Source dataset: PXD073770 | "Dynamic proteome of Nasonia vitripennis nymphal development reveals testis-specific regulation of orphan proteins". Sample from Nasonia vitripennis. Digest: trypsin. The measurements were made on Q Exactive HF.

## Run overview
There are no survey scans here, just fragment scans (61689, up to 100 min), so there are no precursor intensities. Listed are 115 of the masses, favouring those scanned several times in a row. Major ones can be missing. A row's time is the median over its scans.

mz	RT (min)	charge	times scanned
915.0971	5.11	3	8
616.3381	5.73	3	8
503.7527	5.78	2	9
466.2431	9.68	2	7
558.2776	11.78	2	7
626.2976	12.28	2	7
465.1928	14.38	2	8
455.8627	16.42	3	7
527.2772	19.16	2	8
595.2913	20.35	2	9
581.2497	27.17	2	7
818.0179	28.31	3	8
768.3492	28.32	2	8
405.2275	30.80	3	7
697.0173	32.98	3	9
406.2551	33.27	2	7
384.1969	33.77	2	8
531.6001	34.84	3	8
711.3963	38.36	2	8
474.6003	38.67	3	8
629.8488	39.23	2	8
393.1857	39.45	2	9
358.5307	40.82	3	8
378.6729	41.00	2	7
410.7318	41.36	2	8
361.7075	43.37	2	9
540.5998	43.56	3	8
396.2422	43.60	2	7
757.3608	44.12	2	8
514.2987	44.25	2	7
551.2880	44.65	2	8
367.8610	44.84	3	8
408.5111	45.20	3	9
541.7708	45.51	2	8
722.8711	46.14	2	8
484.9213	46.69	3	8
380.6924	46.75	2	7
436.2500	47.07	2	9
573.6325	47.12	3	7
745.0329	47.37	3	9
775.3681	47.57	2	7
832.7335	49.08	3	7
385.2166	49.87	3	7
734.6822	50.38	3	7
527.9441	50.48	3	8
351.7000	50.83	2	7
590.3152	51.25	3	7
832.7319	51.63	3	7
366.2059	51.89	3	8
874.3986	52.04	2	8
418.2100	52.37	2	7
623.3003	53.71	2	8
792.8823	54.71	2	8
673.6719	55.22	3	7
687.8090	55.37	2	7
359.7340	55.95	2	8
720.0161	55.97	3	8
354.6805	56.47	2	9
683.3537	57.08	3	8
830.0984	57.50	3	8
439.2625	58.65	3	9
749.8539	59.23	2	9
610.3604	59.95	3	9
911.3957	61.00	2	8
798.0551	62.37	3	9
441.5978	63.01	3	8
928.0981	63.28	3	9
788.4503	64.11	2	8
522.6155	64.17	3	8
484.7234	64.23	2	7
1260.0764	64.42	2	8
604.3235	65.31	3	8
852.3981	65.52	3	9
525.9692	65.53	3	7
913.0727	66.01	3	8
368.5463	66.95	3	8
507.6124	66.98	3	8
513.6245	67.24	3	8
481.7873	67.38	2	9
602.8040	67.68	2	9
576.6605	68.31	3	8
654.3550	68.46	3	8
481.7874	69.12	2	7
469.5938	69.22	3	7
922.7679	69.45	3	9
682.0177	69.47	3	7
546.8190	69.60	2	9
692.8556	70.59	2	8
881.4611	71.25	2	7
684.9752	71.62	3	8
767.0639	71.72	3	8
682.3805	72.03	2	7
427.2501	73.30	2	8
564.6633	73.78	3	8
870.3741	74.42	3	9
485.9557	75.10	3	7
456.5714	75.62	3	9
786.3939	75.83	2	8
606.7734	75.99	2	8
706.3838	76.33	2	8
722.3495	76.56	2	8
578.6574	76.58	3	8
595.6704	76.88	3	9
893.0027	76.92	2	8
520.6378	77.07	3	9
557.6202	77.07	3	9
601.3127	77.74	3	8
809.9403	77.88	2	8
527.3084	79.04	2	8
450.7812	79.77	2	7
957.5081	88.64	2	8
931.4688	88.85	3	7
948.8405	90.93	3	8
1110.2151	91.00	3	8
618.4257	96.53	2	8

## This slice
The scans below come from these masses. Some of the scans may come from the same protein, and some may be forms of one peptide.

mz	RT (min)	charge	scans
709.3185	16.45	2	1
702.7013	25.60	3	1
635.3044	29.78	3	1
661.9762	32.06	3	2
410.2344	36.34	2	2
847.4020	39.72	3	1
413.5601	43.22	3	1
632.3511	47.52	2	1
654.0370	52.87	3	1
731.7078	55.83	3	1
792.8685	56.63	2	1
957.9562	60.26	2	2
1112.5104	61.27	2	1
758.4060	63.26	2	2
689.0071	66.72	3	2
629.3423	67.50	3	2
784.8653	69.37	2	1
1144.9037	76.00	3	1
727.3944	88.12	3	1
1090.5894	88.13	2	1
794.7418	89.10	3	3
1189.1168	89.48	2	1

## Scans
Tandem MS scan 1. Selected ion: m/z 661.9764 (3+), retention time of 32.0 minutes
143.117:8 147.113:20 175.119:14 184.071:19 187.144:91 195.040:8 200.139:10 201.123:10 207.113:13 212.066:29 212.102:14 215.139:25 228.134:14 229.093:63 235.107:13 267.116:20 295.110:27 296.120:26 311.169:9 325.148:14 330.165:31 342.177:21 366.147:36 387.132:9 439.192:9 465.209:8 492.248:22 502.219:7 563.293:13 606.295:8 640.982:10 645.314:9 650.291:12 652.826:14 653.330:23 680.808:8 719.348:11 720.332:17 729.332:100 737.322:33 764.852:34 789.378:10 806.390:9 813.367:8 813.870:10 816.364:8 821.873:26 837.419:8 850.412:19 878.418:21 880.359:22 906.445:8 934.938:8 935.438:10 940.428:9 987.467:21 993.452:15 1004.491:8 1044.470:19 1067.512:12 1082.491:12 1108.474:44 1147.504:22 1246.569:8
Annotation:
147.11 y(1)
200.14 y(2)-H2O
201.12 y(2)-NH3
212.07 b(2)-NH3
212.10 int PN
228.13 int NL
229.09 b(2)
311.17 int PNV
325.15 b(3)-NH3
342.18 b(3)
439.19 b(4)-NH3
465.21 y(4)
606.30 b(6)-H2O
650.29 y(6)
680.81 y(12)²⁺
729.33 y(13)²⁺
737.32 y(7)
764.85 y(14)²⁺
813.37 y(15)-NH3²⁺
813.87 y(15)-NH3²⁺+i
821.87 y(15)²⁺
837.42 b(8)
850.41 y(8)
878.42 y(16)²⁺
935.44 y(17)²⁺
987.47 y(9)
1147.50 y(10)
1246.57 y(11)
First choice: NNLNAPNVC[Carbamidomethyl]HLSGQC[Carbamidomethyl]SAK - 0.99
Protein: Uncharacterized protein (100119722, A0A7M7G8H0)

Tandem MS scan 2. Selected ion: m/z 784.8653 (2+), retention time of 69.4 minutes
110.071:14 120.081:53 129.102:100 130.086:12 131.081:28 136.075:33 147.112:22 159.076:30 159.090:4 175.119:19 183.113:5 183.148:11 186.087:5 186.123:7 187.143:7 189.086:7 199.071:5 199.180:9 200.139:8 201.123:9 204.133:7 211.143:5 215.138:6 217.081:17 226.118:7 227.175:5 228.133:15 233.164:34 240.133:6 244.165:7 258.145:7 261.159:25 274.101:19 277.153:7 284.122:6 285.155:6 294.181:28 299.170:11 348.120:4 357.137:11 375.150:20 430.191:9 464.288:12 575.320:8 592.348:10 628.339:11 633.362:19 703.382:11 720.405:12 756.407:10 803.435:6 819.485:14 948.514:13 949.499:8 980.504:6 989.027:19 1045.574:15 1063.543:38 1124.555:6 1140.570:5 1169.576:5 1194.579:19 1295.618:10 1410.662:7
Annotation:
120.08 imm(F)
131.08 a(2)
159.08 b(2)
274.10 b(3)
277.15 y(2)-NH3
294.18 y(2)
299.17 int QGL
348.12 int DTM
357.14 b(4)-H2O
375.15 b(4)
464.29 y(4)
575.32 y(5)-NH3
592.35 y(5)
703.38 y(6)-NH3
720.41 y(6)
819.49 y(7)
948.51 y(8)
1063.54 y(9)
1194.58 y(10)
1295.62 y(11)
1410.66 y(12)
First choice: SADTMDEVQQGLKF - 0.99
Protein: L-lactate dehydrogenase (100118743, A0A7M7G2H1)

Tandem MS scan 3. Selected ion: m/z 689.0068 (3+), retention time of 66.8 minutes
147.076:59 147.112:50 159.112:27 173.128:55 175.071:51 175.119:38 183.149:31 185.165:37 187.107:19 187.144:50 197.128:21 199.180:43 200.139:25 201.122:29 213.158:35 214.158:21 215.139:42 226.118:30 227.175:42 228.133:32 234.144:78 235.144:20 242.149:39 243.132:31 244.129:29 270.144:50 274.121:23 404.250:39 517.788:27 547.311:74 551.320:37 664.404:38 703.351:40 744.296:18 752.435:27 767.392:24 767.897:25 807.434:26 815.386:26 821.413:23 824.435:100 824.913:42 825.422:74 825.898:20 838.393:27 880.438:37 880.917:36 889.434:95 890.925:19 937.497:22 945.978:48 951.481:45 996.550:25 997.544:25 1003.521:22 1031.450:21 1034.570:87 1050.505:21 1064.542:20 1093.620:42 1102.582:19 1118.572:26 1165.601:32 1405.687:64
Annotation:
147.08 a(2)
147.11 y(1)
159.11 int VS-CO
173.13 int SI-CO
175.07 b(2)
187.11 int VS
201.12 int SI
215.14 int IE-CO
234.14 y(2)
243.13 int IE
244.13 int DK
270.14 b(3)-H2O
274.12 int LC[Carbamidomethyl]
404.25 y(4)
517.79 y(9)²⁺
551.32 y(5)
664.40 y(6)
703.35 y(12)²⁺
767.39 y(13)²⁺
767.90 y(13)²⁺+i
824.44 y(7)
824.91 y(14)²⁺
880.44 y(15)-H2O²⁺
880.92 y(15)-NH3²⁺
889.43 y(15)²⁺
945.98 y(16)²⁺
1031.45 b(9)
1034.57 y(9)
1405.69 y(12)
First choice: SSIEDKPNC[Carbamidomethyl]PLC[Carbamidomethyl]LFAVSK - 0.99
Protein: Uncharacterized protein (100119722, A0A7M7G8H0)

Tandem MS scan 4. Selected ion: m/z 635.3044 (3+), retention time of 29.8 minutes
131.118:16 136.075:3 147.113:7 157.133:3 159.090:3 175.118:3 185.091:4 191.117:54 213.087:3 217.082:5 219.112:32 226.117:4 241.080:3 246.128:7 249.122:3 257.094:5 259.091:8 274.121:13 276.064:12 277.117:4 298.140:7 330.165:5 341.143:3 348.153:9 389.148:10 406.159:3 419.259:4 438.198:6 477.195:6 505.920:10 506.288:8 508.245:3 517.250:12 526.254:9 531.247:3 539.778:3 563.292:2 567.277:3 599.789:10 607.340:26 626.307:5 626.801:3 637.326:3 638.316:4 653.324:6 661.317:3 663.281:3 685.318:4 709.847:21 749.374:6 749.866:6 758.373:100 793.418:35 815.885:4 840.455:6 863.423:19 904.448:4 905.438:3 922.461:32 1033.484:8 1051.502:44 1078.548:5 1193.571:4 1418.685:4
Annotation:
147.11 y(1)
246.13 a(2)
274.12 b(2)
341.14 int PQD
389.15 b(3)
438.20 int DPPQ
505.92 y(14)³⁺
539.78 y(10)²⁺
567.28 y(5)
638.32 y(6)
653.32 int PPQDSK
661.32 y(12)²⁺
709.85 y(13)²⁺
749.37 y(14)-H2O²⁺
749.87 y(14)-NH3²⁺
758.37 y(14)²⁺
815.89 y(15)²⁺
863.42 y(8)
1078.55 y(10)
1193.57 y(11)
1418.69 y(13)
First choice: LC[Carbamidomethyl]DPPQDSKPQASFGEK - 0.90
Protein: Uncharacterized protein (100119722, A0A7M7G8H0)
Probable co-eluting peptide: AFEEWTSSGKK (2+), giving b(2) 219.11, b(3) 348.15, y(4) 419.26, b(4) 477.20, y(5) 506.29, y(6) 607.34, y(7) 793.42, y(8) 922.46, y(9) 1051.50

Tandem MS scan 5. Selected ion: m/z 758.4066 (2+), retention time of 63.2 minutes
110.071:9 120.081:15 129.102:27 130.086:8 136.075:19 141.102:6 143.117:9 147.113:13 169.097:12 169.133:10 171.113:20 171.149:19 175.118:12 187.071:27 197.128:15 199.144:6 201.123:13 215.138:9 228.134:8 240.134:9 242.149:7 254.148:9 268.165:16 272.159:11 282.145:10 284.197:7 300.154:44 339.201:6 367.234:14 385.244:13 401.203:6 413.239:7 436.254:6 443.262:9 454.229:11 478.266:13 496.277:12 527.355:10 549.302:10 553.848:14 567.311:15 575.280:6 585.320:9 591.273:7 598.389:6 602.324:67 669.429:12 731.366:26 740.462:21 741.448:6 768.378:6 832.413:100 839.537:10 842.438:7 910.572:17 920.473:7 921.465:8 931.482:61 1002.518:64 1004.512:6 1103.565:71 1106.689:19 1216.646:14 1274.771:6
Annotation:
141.10 int PA-CO
169.10 int PA
175.12 y(1)
187.07 b(2)
197.13 int LT-H2O
201.12 int VT
215.14 int LT
272.16 a(3)
282.15 b(3)-H2O
284.20 int GLL
300.15 b(3)
385.24 a(4)
401.20 int AVTE
413.24 b(4)
496.28 b(5)-H2O
567.31 b(6)-H2O
585.32 b(6)
602.32 y(6)
731.37 y(7)
832.41 y(8)
931.48 y(9)
1002.52 y(10)
1103.57 y(11)
1216.65 y(12)
First choice: EGLLTAVTEPATTGR - 0.99
Protein: L-lactate dehydrogenase (100118743, A0A7M7G2H1)
Probable co-eluting peptide: AVAPAPVAVAAAPAIVK (2+), giving y(1) 147.11, b(2) 171.11, b(3) 242.15, b(4) 339.20, y(5) 527.36, y(6) 598.39, y(7) 669.43, y(8) 740.46, y(9) 839.54, y(10) 910.57, y(12) 1106.69, y(14) 1274.77

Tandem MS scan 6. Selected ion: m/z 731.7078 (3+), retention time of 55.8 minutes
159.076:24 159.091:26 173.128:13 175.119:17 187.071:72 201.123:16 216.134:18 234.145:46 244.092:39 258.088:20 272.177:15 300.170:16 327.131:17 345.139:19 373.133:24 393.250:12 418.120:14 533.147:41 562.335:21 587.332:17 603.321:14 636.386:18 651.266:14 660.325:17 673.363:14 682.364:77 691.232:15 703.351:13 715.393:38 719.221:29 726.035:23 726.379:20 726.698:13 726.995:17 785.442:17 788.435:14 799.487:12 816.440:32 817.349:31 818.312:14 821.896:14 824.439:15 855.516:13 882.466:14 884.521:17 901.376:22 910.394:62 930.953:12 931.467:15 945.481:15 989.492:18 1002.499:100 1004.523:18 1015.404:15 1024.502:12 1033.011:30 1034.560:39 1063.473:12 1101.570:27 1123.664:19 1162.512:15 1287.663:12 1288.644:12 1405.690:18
Relative to scan 3, the neutral mass is about 128.10 Da heavier. Shared peaks include that scan's y(2), y(7), y(9), y(12) and y(12)²⁺.
Annotation:
216.13 b(2)
234.15 y(2)
660.33 b(6)
703.35 y(12)²⁺
726.04 precursor-NH3³⁺
821.90 b(14)²⁺
824.44 y(7)
930.95 b(16)²⁺
989.49 y(17)²⁺
1024.50 y(18)-NH3²⁺
1033.01 y(18)²⁺
1034.56 y(9)
1405.69 y(12)
First choice: KSSIEDKPNC[Carbamidomethyl]PLC[Carbamidomethyl]LFAVSK - 0.99
Protein: Uncharacterized protein (100119722, A0A7M7G8H0)
Probable co-eluting peptide: ADGEPC[Carbamidomethyl]C[Carbamidomethyl]DWVGETGAGHFVK (3+), giving b(2) 187.07, b(3) 244.09, b(4) 373.13, y(3) 393.25, y(5) 587.33, y(7) 715.39, y(8) 816.44, y(9) 945.48, y(10) 1002.50, y(11) 1101.57

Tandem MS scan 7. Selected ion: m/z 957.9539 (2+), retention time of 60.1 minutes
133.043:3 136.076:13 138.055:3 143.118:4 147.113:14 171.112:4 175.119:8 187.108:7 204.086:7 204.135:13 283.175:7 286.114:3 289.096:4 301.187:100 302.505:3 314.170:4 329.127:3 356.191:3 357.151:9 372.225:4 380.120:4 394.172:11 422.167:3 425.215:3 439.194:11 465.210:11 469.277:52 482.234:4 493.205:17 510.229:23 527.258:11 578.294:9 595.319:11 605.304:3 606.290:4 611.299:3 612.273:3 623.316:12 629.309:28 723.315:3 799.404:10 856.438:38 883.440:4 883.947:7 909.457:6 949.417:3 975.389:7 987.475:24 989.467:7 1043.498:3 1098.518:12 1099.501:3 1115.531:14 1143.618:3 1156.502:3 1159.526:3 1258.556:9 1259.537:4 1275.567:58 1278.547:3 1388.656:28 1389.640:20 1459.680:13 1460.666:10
Annotation:
133.04 imm(C(cam))
143.12 a(2)
147.11 y(1)
171.11 b(2)
187.11 y(2)-NH3
204.14 y(2)
283.18 y(3)-H2O
286.11 int NGN
289.10 int C[Carbamidomethyl]Q
301.19 y(3)
329.13 int C[Carbamidomethyl]PA
356.19 int GNAI
357.15 int NGNA
372.23 y(4)
439.19 b(5)-NH3
469.28 y(5)
510.23 b(6)-NH3
527.26 b(6)
612.27 y(6)-NH3
623.32 b(7)-NH3
629.31 y(6)
799.40 y(8)
856.44 y(9)
987.48 y(10)
1098.52 y(11)-NH3
1115.53 y(11)
1156.50 b(12)-NH3
1275.57 y(12)
1388.66 y(13)
1459.68 y(14)
First choice: GLNGNAIC[Carbamidomethyl]QMGGLC[Carbamidomethyl]PAPGK - 0.99
Protein: Uncharacterized protein (100119722, A0A7M7G8H0)

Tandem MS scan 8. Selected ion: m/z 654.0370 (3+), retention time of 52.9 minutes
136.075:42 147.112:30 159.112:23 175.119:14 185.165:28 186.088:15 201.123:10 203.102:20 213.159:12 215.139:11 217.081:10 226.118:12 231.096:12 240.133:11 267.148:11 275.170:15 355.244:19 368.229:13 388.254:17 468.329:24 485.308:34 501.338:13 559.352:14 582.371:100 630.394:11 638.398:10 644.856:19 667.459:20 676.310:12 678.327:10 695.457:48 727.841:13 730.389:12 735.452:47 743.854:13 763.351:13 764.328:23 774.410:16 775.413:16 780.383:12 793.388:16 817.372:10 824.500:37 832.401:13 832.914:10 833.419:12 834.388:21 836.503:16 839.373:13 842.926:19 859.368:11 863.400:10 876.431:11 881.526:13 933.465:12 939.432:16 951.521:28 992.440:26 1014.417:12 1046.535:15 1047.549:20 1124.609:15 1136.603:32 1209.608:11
Annotation:
147.11 y(1)
185.17 int VI-CO
186.09 int GQ
201.12 y(2)-NH3
213.16 int VI
217.08 int DT
275.17 y(3)
355.24 b(3)
368.23 y(7)²⁺
388.25 y(4)
468.33 b(4)
501.34 y(5)
582.37 b(5)
638.40 y(6)
667.46 a(6)
695.46 b(6)
730.39 b(13)²⁺
735.45 y(7)
824.50 b(7)
836.50 y(8)
881.53 b(8)
951.52 y(9)
1124.61 b(10)
1136.60 y(11)
First choice: RVVINIEGQDTPHLLGAK - 0.99
Protein: Uncharacterized protein (100119722, A0A7M7G8H0)

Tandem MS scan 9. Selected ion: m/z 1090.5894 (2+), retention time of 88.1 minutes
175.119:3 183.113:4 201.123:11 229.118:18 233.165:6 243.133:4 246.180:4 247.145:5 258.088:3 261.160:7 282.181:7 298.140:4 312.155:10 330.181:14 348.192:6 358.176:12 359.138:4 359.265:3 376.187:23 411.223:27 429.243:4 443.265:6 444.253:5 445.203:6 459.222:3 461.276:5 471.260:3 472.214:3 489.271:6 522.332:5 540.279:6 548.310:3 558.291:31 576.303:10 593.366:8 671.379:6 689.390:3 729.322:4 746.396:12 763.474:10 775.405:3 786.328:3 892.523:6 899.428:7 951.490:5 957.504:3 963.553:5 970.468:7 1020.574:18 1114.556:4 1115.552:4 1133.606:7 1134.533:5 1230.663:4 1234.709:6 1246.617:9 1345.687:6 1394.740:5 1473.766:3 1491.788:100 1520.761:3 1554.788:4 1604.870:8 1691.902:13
Annotation:
201.12 a(2)
229.12 b(2)
233.17 int FL-CO
246.18 y(2)
247.15 int VF
261.16 int FL
348.19 a(3)
358.18 b(3)-H2O
359.14 int PC[Carbamidomethyl]T
359.27 y(3)
376.19 b(3)
461.28 a(4)
471.26 b(4)-H2O
489.27 b(4)
522.33 y(4)
548.31 a(5)
558.29 b(5)-H2O
576.30 b(5)
593.37 y(5)
671.38 b(6)-H2O
689.39 b(6)
746.40 y(14)²⁺
763.47 y(7)
892.52 y(8)
963.55 y(9)
1020.57 y(10)
1234.71 y(12)
1394.74 y(13)
1473.77 y(14)-H2O
1491.79 y(14)
1604.87 y(15)
1691.90 y(16)
First choice: EVFLSLPC[Carbamidomethyl]TLGAEGIAYIVK - 0.99
Protein: L-lactate dehydrogenase (100118743, A0A7M7G2H1)

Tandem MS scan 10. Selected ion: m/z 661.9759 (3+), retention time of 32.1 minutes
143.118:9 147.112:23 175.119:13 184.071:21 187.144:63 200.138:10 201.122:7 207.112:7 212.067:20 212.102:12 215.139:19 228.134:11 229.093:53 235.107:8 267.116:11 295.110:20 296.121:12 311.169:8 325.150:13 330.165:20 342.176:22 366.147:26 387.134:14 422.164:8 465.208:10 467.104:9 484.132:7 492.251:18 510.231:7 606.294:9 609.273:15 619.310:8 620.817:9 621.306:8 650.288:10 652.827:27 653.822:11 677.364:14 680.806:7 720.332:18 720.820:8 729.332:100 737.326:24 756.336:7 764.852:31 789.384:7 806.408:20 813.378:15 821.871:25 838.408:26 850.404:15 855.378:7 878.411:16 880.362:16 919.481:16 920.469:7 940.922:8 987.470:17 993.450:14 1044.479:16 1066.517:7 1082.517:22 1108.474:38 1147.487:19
The same precursor as scan 1 and at about the same time. Recurring here: that scan's y(8), y(9), y(10), y(12)²⁺, y(13)²⁺, y(14)²⁺, y(15)²⁺ and y(16)²⁺.
Annotation:
147.11 y(1)
200.14 y(2)-H2O
201.12 y(2)-NH3
212.07 b(2)-NH3
212.10 int PN
228.13 int NL
229.09 b(2)
311.17 int PNV
325.15 b(3)-NH3
342.18 b(3)
465.21 y(4)
510.23 b(5)-NH3
606.29 b(6)-H2O
650.29 y(6)
680.81 y(12)²⁺
720.33 b(7)-H2O
720.82 y(13)-NH3²⁺
729.33 y(13)²⁺
737.33 y(7)
756.34 y(14)-NH3²⁺
764.85 y(14)²⁺
821.87 y(15)²⁺
850.40 y(8)
878.41 y(16)²⁺
987.47 y(9)
1147.49 y(10)
First choice: NNLNAPNVC[Carbamidomethyl]HLSGQC[Carbamidomethyl]SAK - 0.99
Protein: Uncharacterized protein (100119722, A0A7M7G8H0)

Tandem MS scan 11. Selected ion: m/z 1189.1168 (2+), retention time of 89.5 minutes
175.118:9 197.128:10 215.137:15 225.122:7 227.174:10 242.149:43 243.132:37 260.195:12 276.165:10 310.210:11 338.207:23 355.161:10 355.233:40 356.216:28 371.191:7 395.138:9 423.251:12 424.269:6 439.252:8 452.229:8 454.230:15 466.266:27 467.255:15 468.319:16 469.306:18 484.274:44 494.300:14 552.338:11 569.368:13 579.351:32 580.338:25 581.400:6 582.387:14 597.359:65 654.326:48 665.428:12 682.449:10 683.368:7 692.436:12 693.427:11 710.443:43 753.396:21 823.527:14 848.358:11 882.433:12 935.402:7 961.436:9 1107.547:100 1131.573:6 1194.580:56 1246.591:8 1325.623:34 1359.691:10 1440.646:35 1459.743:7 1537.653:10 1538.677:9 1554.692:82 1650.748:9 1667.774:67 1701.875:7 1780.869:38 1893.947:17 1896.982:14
Annotation:
215.14 a(2)
225.12 b(2)-H2O
227.17 int LI
242.15 int IQ
243.13 b(2)
260.20 y(2)
338.21 b(3)-H2O
355.16 int PQE
355.23 int LIQ
356.22 b(3)
395.14 int C[Carbamidomethyl]AY
454.23 int PQEV
466.27 b(4)-H2O
467.26 b(4)-NH3
468.32 int LIQL
484.27 b(4)
494.30 y(4)
569.37 a(5)
579.35 b(5)-H2O
580.34 b(5)-NH3
597.36 b(5)
654.33 y(5)
682.45 a(6)
692.44 b(6)-H2O
710.44 b(6)
753.40 y(6)
823.53 b(7)
882.43 y(7)
1107.55 y(9)
1194.58 y(10)
1325.62 y(11)
1440.65 y(12)
1537.65 y(13)-NH3
1554.69 y(13)
1650.75 y(14)-NH3
1667.77 y(14)
1780.87 y(15)
1893.95 y(16)
First choice: ELIQLLLNDMSPQEVC[Carbamidomethyl]AYIK - 0.99
Protein: Uncharacterized protein (100119722, A0A7M7G8H0)

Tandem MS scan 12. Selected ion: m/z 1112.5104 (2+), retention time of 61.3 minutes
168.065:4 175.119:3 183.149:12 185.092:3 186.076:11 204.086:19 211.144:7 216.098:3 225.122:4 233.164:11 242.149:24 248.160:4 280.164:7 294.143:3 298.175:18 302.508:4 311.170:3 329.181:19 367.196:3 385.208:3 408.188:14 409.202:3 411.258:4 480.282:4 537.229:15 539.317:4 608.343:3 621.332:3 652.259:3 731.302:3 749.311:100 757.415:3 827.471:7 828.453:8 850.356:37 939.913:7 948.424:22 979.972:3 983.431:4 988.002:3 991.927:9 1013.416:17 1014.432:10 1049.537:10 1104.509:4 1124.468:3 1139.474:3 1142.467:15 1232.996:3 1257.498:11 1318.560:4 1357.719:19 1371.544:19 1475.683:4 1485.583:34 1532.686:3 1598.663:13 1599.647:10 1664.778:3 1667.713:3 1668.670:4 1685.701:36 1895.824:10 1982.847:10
Annotation:
183.15 int PI-CO
185.09 int SP
211.14 int PI
216.10 int QS
225.12 b(2)-NH3
242.15 b(2)
248.16 y(2)
280.16 int SPI-H2O
298.18 int SPI
311.17 b(3)-H2O
329.18 b(3)
385.21 int SPIS
408.19 y(3)
409.20 b(4)-NH3
411.26 int PISL
537.23 y(4)
539.32 b(5)
608.34 b(6)-H2O
652.26 y(5)
731.30 y(6)-H2O
749.31 y(6)
850.36 y(7)
939.91 y(16)-NH3²⁺
948.42 y(16)²⁺
983.43 y(17)-NH3²⁺
991.93 y(17)²⁺
1013.42 y(8)
1124.47 y(9)-H2O
1142.47 y(9)
1257.50 y(10)
1371.54 y(11)
1475.68 b(13)
1485.58 y(12)
1598.66 y(13)
1667.71 y(14)-H2O
1668.67 y(14)-NH3
1685.70 y(14)
1895.82 y(16)
1982.85 y(17)
First choice: LQSPISLNNDEYTPDEC[Carbamidomethyl]TK - 0.99
Protein: Uncharacterized protein (100119722, A0A7M7G8H0)

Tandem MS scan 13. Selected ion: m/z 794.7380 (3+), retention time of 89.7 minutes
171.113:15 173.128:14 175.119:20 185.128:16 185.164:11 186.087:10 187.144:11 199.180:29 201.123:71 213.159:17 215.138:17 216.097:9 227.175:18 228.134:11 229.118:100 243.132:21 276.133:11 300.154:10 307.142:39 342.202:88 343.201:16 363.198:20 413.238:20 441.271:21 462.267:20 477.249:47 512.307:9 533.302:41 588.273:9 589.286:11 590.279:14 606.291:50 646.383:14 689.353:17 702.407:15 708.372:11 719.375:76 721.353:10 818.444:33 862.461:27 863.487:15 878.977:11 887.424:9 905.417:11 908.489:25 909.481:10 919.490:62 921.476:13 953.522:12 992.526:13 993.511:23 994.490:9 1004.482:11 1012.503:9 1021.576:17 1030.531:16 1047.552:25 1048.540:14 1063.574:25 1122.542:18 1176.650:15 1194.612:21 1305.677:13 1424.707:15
Annotation:
171.11 int VA
185.16 int LV-CO
186.09 int AN
199.18 int LL-CO
201.12 a(2)
213.16 int LV
215.14 int LE-CO
216.10 int NT
227.18 int LL
229.12 b(2)
243.13 int LE
276.13 int FQ
300.15 int LEG
307.14 y(2)
342.20 b(3)
413.24 int LEGL
441.27 b(4)
477.25 y(4)
512.31 b(5)
606.29 y(5)
719.38 y(6)
818.44 y(7)
919.49 y(8)
1030.53 y(9)-NH3
1047.55 y(9)
1194.61 y(10)
1424.71 y(12)
First choice: DLLVANTTETEFQTVLEGLC[Carbamidomethyl]K as its M+1 isotope - 0.98
Protein: Uncharacterized protein (100119722, A0A7M7G8H0)

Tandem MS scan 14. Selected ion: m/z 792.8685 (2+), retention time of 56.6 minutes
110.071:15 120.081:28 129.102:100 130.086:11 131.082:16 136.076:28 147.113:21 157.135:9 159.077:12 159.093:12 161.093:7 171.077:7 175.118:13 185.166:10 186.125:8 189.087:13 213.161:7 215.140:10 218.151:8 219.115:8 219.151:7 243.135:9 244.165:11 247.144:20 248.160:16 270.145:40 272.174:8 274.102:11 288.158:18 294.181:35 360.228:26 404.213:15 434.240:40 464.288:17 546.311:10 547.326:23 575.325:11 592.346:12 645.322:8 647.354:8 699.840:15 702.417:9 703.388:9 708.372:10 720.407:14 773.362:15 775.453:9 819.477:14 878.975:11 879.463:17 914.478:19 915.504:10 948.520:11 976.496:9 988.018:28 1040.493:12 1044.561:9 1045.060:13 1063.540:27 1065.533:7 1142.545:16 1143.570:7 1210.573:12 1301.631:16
Compared with scan 2, this peptide measures about 16.01 Da heavier. Shared peaks include scan 2's b(3), y(2), y(4), y(5), y(6), y(7), y(8) and y(9). Shifted by that mass: scan 2's y(10) to 1210.57.
Annotation:
120.08 imm(F)
131.08 a(2)
159.08 b(2)
274.10 b(3)
294.18 y(2)
464.29 y(4)
575.33 y(5)-NH3
592.35 y(5)
703.39 y(6)-NH3
720.41 y(6)
819.48 y(7)
948.52 y(8)
1063.54 y(9)
1210.57 y(10)
First choice: SADTM[Oxidation]DEVQQGLKF - 0.90
Protein: L-lactate dehydrogenase (100118743, A0A7M7G2H1)

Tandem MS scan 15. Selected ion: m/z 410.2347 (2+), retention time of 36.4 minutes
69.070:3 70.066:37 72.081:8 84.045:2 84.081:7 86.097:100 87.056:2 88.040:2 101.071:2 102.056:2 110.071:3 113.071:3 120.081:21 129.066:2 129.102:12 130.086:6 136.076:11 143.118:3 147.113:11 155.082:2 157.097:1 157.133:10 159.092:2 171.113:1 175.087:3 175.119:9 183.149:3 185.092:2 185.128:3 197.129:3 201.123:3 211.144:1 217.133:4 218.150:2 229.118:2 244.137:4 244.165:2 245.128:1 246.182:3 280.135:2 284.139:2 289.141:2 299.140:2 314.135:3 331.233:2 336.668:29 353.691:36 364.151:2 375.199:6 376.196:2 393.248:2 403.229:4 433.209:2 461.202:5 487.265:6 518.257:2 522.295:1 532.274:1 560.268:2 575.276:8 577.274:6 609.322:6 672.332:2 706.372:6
Annotation:
70.07 imm(P)
72.08 imm(V)
84.05 imm(E-H2O)
84.08 imm(K-NH3)
86.10 imm(L/I)
102.06 imm(E)
120.08 imm(F)
129.10 y(1)-H2O
130.09 y(1)-NH3
147.11 y(1)
157.10 int PS-CO
183.15 a(2)
185.09 int PS
211.14 b(2)
246.18 y(2)
314.14 int PSE
353.69 y(6)²⁺
364.15 int SEF
393.25 y(3)
461.20 int PSEF
522.30 y(4)
560.27 int PSEFV
609.32 y(5)
706.37 y(6)
First choice: IPSEFVK - 0.99
Protein: Uncharacterized protein (100119722, A0A7M7G8H0)
Probable co-eluting peptide: FPGDLDR (2+), giving y(1) 175.12, b(2) 245.13, y(3) 403.23, y(4) 518.26, y(5) 575.28, y(6) 672.33

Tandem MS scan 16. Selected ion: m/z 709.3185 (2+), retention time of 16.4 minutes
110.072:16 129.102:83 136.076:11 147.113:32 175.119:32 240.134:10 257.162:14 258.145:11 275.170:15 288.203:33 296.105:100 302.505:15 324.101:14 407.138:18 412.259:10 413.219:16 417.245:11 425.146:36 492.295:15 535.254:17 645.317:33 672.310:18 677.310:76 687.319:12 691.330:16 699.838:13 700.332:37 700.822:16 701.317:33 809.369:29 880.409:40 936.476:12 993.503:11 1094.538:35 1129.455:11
Annotation:
110.07 imm(H)
129.10 y(1)-H2O
136.08 imm(Y)
147.11 y(1)
257.16 y(2)-H2O
258.15 y(2)-NH3
275.17 y(2)
296.11 a(2)
324.10 b(2)
407.14 b(3)-H2O
425.15 b(3)
535.25 y(4)
672.31 y(5)
809.37 y(6)
880.41 y(7)
1094.54 y(9)
First choice: C[Carbamidomethyl]YTIAHHMEQK - 0.99
Protein: Uncharacterized protein (100119722, A0A7M7G8H0)

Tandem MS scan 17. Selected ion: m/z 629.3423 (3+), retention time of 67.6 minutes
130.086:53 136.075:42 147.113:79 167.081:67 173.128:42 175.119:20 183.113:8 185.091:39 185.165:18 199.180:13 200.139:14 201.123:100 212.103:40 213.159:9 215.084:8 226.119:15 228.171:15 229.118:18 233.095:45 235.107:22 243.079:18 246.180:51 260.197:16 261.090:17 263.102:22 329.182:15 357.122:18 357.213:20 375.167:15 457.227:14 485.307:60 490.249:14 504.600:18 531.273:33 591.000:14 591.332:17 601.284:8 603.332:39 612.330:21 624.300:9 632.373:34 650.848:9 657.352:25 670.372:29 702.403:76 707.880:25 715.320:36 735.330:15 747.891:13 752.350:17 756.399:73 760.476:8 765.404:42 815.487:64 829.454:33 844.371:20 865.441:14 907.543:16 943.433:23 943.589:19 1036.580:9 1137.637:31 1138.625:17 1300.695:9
Annotation:
130.09 y(1)-NH3
147.11 y(1)
185.17 int IV-CO
201.12 a(2)
213.16 int IV
228.17 y(2)-H2O
229.12 b(2)
246.18 y(2)
357.21 b(3)
457.23 int VLDE
490.25 y(4)
591.00 y(15)³⁺
591.33 y(15)³⁺+i
603.33 y(5)
702.40 y(6)
715.32 b(6)
747.89 b(13)-NH3²⁺
756.40 b(13)²⁺
765.40 y(13)²⁺
815.49 y(7)
829.45 y(14)²⁺
844.37 b(7)
943.43 b(8)
943.59 y(8)
First choice: DLKDQDEVKIVLDEVK - 0.99
Protein: Uncharacterized protein (100119722, A0A7M7G8H0)
Probable co-eluting peptide: EMNPNYTEFKFPQIK (3+), giving y(2) 260.20, b(2) 261.09, y(4) 485.31, y(5) 632.37, y(7) 907.54, y(8) 1036.58, y(10) 1300.70

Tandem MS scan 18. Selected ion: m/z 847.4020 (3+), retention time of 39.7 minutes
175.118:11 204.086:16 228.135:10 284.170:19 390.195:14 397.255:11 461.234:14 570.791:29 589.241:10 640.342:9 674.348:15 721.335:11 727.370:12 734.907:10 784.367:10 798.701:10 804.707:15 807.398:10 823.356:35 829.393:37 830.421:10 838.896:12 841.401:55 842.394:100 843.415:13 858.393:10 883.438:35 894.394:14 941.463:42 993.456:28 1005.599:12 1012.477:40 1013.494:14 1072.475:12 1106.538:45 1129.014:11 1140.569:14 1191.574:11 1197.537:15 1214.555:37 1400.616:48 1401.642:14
Annotation:
284.17 y(2)
397.26 y(3)
570.79 y(9)²⁺
640.34 y(5)
721.34 y(12)²⁺
727.37 b(6)
829.39 b(15)²⁺
841.40 precursor-H2O³⁺
842.39 b(7)
883.44 y(7)
941.46 b(8)
1012.48 y(8)
1072.48 b(19)²⁺
1129.01 b(20)²⁺
1140.57 y(9)
1197.54 b(21)²⁺
1214.56 b(11)
1400.62 b(13)
First choice: LRDVNEDVGTDADKEGWNELHK - 0.99
Protein: L-lactate dehydrogenase (100118743, A0A7M7G2H1)
Probable co-eluting peptide: SGESEVIVAGGQESMSK (2+), giving b(6) 589.24, y(8) 823.36, y(9) 894.39, y(10) 993.46, y(11) 1106.54

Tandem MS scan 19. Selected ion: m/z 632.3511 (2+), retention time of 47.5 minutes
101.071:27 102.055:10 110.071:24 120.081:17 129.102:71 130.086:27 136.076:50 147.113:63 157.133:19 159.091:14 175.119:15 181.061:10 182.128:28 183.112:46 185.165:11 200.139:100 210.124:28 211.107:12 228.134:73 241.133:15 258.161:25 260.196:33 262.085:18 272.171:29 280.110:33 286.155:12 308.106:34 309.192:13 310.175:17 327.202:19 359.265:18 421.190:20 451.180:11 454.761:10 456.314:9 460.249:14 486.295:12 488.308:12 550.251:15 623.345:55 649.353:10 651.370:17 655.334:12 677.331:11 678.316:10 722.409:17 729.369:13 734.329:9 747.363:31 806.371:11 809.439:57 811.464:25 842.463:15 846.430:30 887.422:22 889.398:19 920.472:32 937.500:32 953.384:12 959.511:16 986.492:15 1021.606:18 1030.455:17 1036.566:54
Annotation:
101.07 a(1)
102.06 imm(E)
129.10 y(1)-H2O
130.09 y(1)-NH3
136.08 imm(Y)
147.11 y(1)
200.14 a(2)
210.12 b(2)-H2O
211.11 b(2)-NH3
228.13 b(2)
260.20 y(2)
309.19 b(3)-H2O
310.18 b(3)-NH3
327.20 b(3)
359.27 y(3)
451.18 int SAYE
460.25 y(8)-H2O²⁺
488.31 y(4)
623.35 precursor-H2O²⁺
651.37 y(5)
722.41 y(6)
809.44 y(7)
887.42 b(8)-H2O
920.47 y(8)-NH3
937.50 y(8)
986.49 b(9)-H2O
1036.57 y(9)
First choice: QVVQSAYEVIK - 0.99
Protein: L-lactate dehydrogenase (100118743, A0A7M7G2H1)

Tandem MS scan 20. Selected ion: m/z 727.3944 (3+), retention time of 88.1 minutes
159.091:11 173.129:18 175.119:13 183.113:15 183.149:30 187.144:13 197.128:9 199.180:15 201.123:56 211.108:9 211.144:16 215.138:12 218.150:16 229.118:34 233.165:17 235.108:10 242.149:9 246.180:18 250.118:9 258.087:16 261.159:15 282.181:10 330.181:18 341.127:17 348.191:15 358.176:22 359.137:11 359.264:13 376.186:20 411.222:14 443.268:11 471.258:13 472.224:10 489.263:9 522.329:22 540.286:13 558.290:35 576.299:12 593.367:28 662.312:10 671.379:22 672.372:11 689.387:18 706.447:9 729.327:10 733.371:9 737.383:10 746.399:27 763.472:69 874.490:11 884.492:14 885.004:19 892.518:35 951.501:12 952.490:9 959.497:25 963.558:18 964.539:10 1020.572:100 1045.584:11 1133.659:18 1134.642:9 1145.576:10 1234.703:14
The same neutral mass as scan 9, at another charge and at about the same time. Recurring here: that scan's y(4), y(5), y(7), y(8), y(9), y(10), y(12) and y(14)²⁺.
Annotation:
183.15 int LP-CO
187.14 int TL-CO
197.13 int TL-H2O
201.12 a(2)
211.11 b(2)-H2O
211.14 int LP
215.14 int TL
229.12 b(2)
233.17 int FL-CO
235.11 int AY
242.15 int LGA
246.18 y(2)
261.16 int FL
341.13 int PC[Carbamidomethyl]T-H2O
348.19 a(3)
358.18 b(3)-H2O
359.14 int PC[Carbamidomethyl]T
359.26 y(3)
376.19 b(3)
471.26 b(4)-H2O
472.22 int LPC[Carbamidomethyl]T
489.26 b(4)
522.33 y(4)
558.29 b(5)-H2O
576.30 b(5)
593.37 y(5)
671.38 b(6)-H2O
689.39 b(6)
706.45 y(6)
737.38 y(14)-H2O²⁺
746.40 y(14)²⁺
763.47 y(7)
874.49 y(8)-H2O
892.52 y(8)
963.56 y(9)
1020.57 y(10)
1133.66 y(11)
1234.70 y(12)
First choice: EVFLSLPC[Carbamidomethyl]TLGAEGIAYIVK - 0.99
Protein: L-lactate dehydrogenase (100118743, A0A7M7G2H1)

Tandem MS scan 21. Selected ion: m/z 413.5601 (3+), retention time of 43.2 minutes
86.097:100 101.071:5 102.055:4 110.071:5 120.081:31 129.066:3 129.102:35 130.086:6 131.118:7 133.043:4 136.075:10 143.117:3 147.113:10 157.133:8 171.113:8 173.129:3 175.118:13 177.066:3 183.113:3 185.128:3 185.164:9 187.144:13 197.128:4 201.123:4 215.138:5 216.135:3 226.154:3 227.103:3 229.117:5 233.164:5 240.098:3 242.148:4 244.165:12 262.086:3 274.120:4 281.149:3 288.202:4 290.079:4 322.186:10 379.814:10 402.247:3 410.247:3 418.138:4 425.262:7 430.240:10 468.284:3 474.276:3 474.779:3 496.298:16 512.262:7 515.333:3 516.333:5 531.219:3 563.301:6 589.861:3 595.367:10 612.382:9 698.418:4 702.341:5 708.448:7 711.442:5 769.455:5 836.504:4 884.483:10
Annotation:
86.10 imm(L/I)
101.07 imm(Q)
102.06 imm(E)
110.07 imm(H)
133.04 imm(C(cam))
175.12 y(1)
274.12 b(2)
288.20 y(2)
322.19 int AHL
410.25 y(7)-NH3²⁺
418.14 int C[Carbamidomethyl]EQ
425.26 y(3)
474.28 y(8)-H2O²⁺
474.78 y(8)-H2O²⁺+i
496.30 y(4)
531.22 b(4)
563.30 y(9)²⁺
595.37 y(5)
708.45 y(6)
836.50 y(7)
First choice: LC[Carbamidomethyl]EQLVAHLR - 0.99
Protein: Uncharacterized protein (100119722, A0A7M7G8H0)
Probable co-eluting peptide: LGALDATVHTIK (3+), giving y(1) 147.11, b(2) 171.11, b(3) 242.15, y(6) 698.42, y(7) 769.46, y(8) 884.48

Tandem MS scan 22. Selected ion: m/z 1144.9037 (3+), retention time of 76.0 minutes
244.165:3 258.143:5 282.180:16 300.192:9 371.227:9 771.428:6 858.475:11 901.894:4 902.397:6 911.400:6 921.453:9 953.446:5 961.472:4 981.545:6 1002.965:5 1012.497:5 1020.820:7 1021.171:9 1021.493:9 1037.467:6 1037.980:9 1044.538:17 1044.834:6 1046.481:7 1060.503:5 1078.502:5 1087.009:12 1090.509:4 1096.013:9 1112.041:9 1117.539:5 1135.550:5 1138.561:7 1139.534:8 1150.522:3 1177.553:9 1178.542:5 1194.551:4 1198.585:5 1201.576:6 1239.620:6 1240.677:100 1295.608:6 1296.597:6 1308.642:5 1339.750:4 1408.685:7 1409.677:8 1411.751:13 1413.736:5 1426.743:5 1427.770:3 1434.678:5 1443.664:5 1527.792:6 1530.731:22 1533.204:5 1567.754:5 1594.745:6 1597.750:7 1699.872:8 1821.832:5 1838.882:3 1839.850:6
Annotation:
258.14 int SVA
282.18 b(3)-H2O
300.19 b(3)
371.23 b(4)
858.48 y(9)
953.45 b(9)
1002.97 b(19)²⁺
1037.47 b(20)-H2O²⁺
1044.54 y(10)
1046.48 b(20)²⁺
1087.01 b(21)-H2O²⁺
1096.01 b(21)²⁺
1135.55 b(22)-H2O²⁺
1138.56 precursor-NH3³⁺
1178.54 b(11)-H2O
1239.62 y(24)²⁺
1240.68 y(12)
1295.61 b(12)
1339.75 y(13)
1408.69 b(13)
1409.68 b(13)+i
1530.73 y(29)²⁺
1594.75 b(15)
1699.87 y(17)
First choice: LSVAPTSC[Carbamidomethyl]HGWVIGEHGDTSVPVWSGVNVAGVR as its M+2 isotope - 0.90
Protein: L-lactate dehydrogenase (100118743, A0A7M7G2H1)

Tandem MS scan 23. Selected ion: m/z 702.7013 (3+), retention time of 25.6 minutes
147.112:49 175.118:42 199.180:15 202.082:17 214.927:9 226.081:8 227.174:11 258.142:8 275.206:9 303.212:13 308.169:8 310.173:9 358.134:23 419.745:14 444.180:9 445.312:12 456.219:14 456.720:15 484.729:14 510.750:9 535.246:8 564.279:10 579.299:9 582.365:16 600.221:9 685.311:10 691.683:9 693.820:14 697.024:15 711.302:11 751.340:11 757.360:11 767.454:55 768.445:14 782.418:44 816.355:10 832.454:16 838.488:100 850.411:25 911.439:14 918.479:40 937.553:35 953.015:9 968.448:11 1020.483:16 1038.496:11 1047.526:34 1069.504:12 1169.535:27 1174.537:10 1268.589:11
Annotation:
147.11 y(1)
202.08 b(2)
258.14 int AVS
275.21 y(2)
308.17 int VHA
419.75 y(8)²⁺
444.18 b(4)
445.31 y(4)
510.75 b(10)-H2O²⁺
582.37 y(5)
697.02 precursor-NH3³⁺
751.34 b(7)
767.45 y(7)
782.42 y(15)²⁺
838.49 y(8)
850.41 b(8)
937.55 y(9)
953.02 y(18)²⁺
1020.48 b(10)-H2O
1038.50 b(10)
1169.54 b(11)
1268.59 b(12)
First choice: NSNQVHAVSTMVAGQHGIKK - 0.99
Protein: L-lactate dehydrogenase (100118743, A0A7M7G2H1)

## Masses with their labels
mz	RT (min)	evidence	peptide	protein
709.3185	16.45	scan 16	C[Carbamidomethyl]YTIAHHMEQK	Uncharacterized protein (A0A7M7G8H0)
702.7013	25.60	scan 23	NSNQVHAVSTMVAGQHGIKK	L-lactate dehydrogenase (A0A7M7G2H1)
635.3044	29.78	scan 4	LC[Carbamidomethyl]DPPQDSKPQASFGEK	Uncharacterized protein (A0A7M7G8H0)
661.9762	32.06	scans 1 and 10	NNLNAPNVC[Carbamidomethyl]HLSGQC[Carbamidomethyl]SAK	Uncharacterized protein (A0A7M7G8H0)
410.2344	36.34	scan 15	IPSEFVK	Uncharacterized protein (A0A7M7G8H0)
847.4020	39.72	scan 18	LRDVNEDVGTDADKEGWNELHK	L-lactate dehydrogenase (A0A7M7G2H1)
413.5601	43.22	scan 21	LC[Carbamidomethyl]EQLVAHLR	Uncharacterized protein (A0A7M7G8H0)
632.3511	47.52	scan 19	QVVQSAYEVIK	L-lactate dehydrogenase (A0A7M7G2H1)
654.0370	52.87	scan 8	RVVINIEGQDTPHLLGAK	Uncharacterized protein (A0A7M7G8H0)
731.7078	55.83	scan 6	KSSIEDKPNC[Carbamidomethyl]PLC[Carbamidomethyl]LFAVSK	Uncharacterized protein (A0A7M7G8H0)
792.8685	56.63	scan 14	SADTM[Oxidation]DEVQQGLKF	L-lactate dehydrogenase (A0A7M7G2H1)
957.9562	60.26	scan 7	GLNGNAIC[Carbamidomethyl]QMGGLC[Carbamidomethyl]PAPGK	Uncharacterized protein (A0A7M7G8H0)
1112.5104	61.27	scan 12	LQSPISLNNDEYTPDEC[Carbamidomethyl]TK	Uncharacterized protein (A0A7M7G8H0)
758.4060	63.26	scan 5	EGLLTAVTEPATTGR	L-lactate dehydrogenase (A0A7M7G2H1)
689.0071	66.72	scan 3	SSIEDKPNC[Carbamidomethyl]PLC[Carbamidomethyl]LFAVSK	Uncharacterized protein (A0A7M7G8H0)
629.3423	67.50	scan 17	DLKDQDEVKIVLDEVK	Uncharacterized protein (A0A7M7G8H0)
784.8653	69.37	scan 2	SADTMDEVQQGLKF	L-lactate dehydrogenase (A0A7M7G2H1)
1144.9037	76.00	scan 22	LSVAPTSC[Carbamidomethyl]HGWVIGEHGDTSVPVWSGVNVAGVR as its M+2 isotope	L-lactate dehydrogenase (A0A7M7G2H1)
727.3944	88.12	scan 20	EVFLSLPC[Carbamidomethyl]TLGAEGIAYIVK	L-lactate dehydrogenase (A0A7M7G2H1)
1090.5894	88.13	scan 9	EVFLSLPC[Carbamidomethyl]TLGAEGIAYIVK	L-lactate dehydrogenase (A0A7M7G2H1)
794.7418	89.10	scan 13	DLLVANTTETEFQTVLEGLC[Carbamidomethyl]K as its M+1 isotope	Uncharacterized protein (A0A7M7G8H0)
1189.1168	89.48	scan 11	ELIQLLLNDMSPQEVC[Carbamidomethyl]AYIK	Uncharacterized protein (A0A7M7G8H0)

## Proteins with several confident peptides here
- Scans 1, 3, 4, 6, 7, 8, 10, 11, 12, 13, 15, 16, 17 and 21: 13 peptides of Uncharacterized protein (100119722, A0A7M7G8H0). These scans cover residues 18-35, 173-202, 246-263, 298-328, 355-373, 446-461, 516-541 and 584-620 of its 1113 residues.
- Scans 2, 5, 9, 14, 18, 19, 20, 22 and 23: 7 peptides of L-lactate dehydrogenase (100118743, A0A7M7G2H1). These scans cover residues 6-20, 178-243, 266-305 and 319-332 of its 332 residues.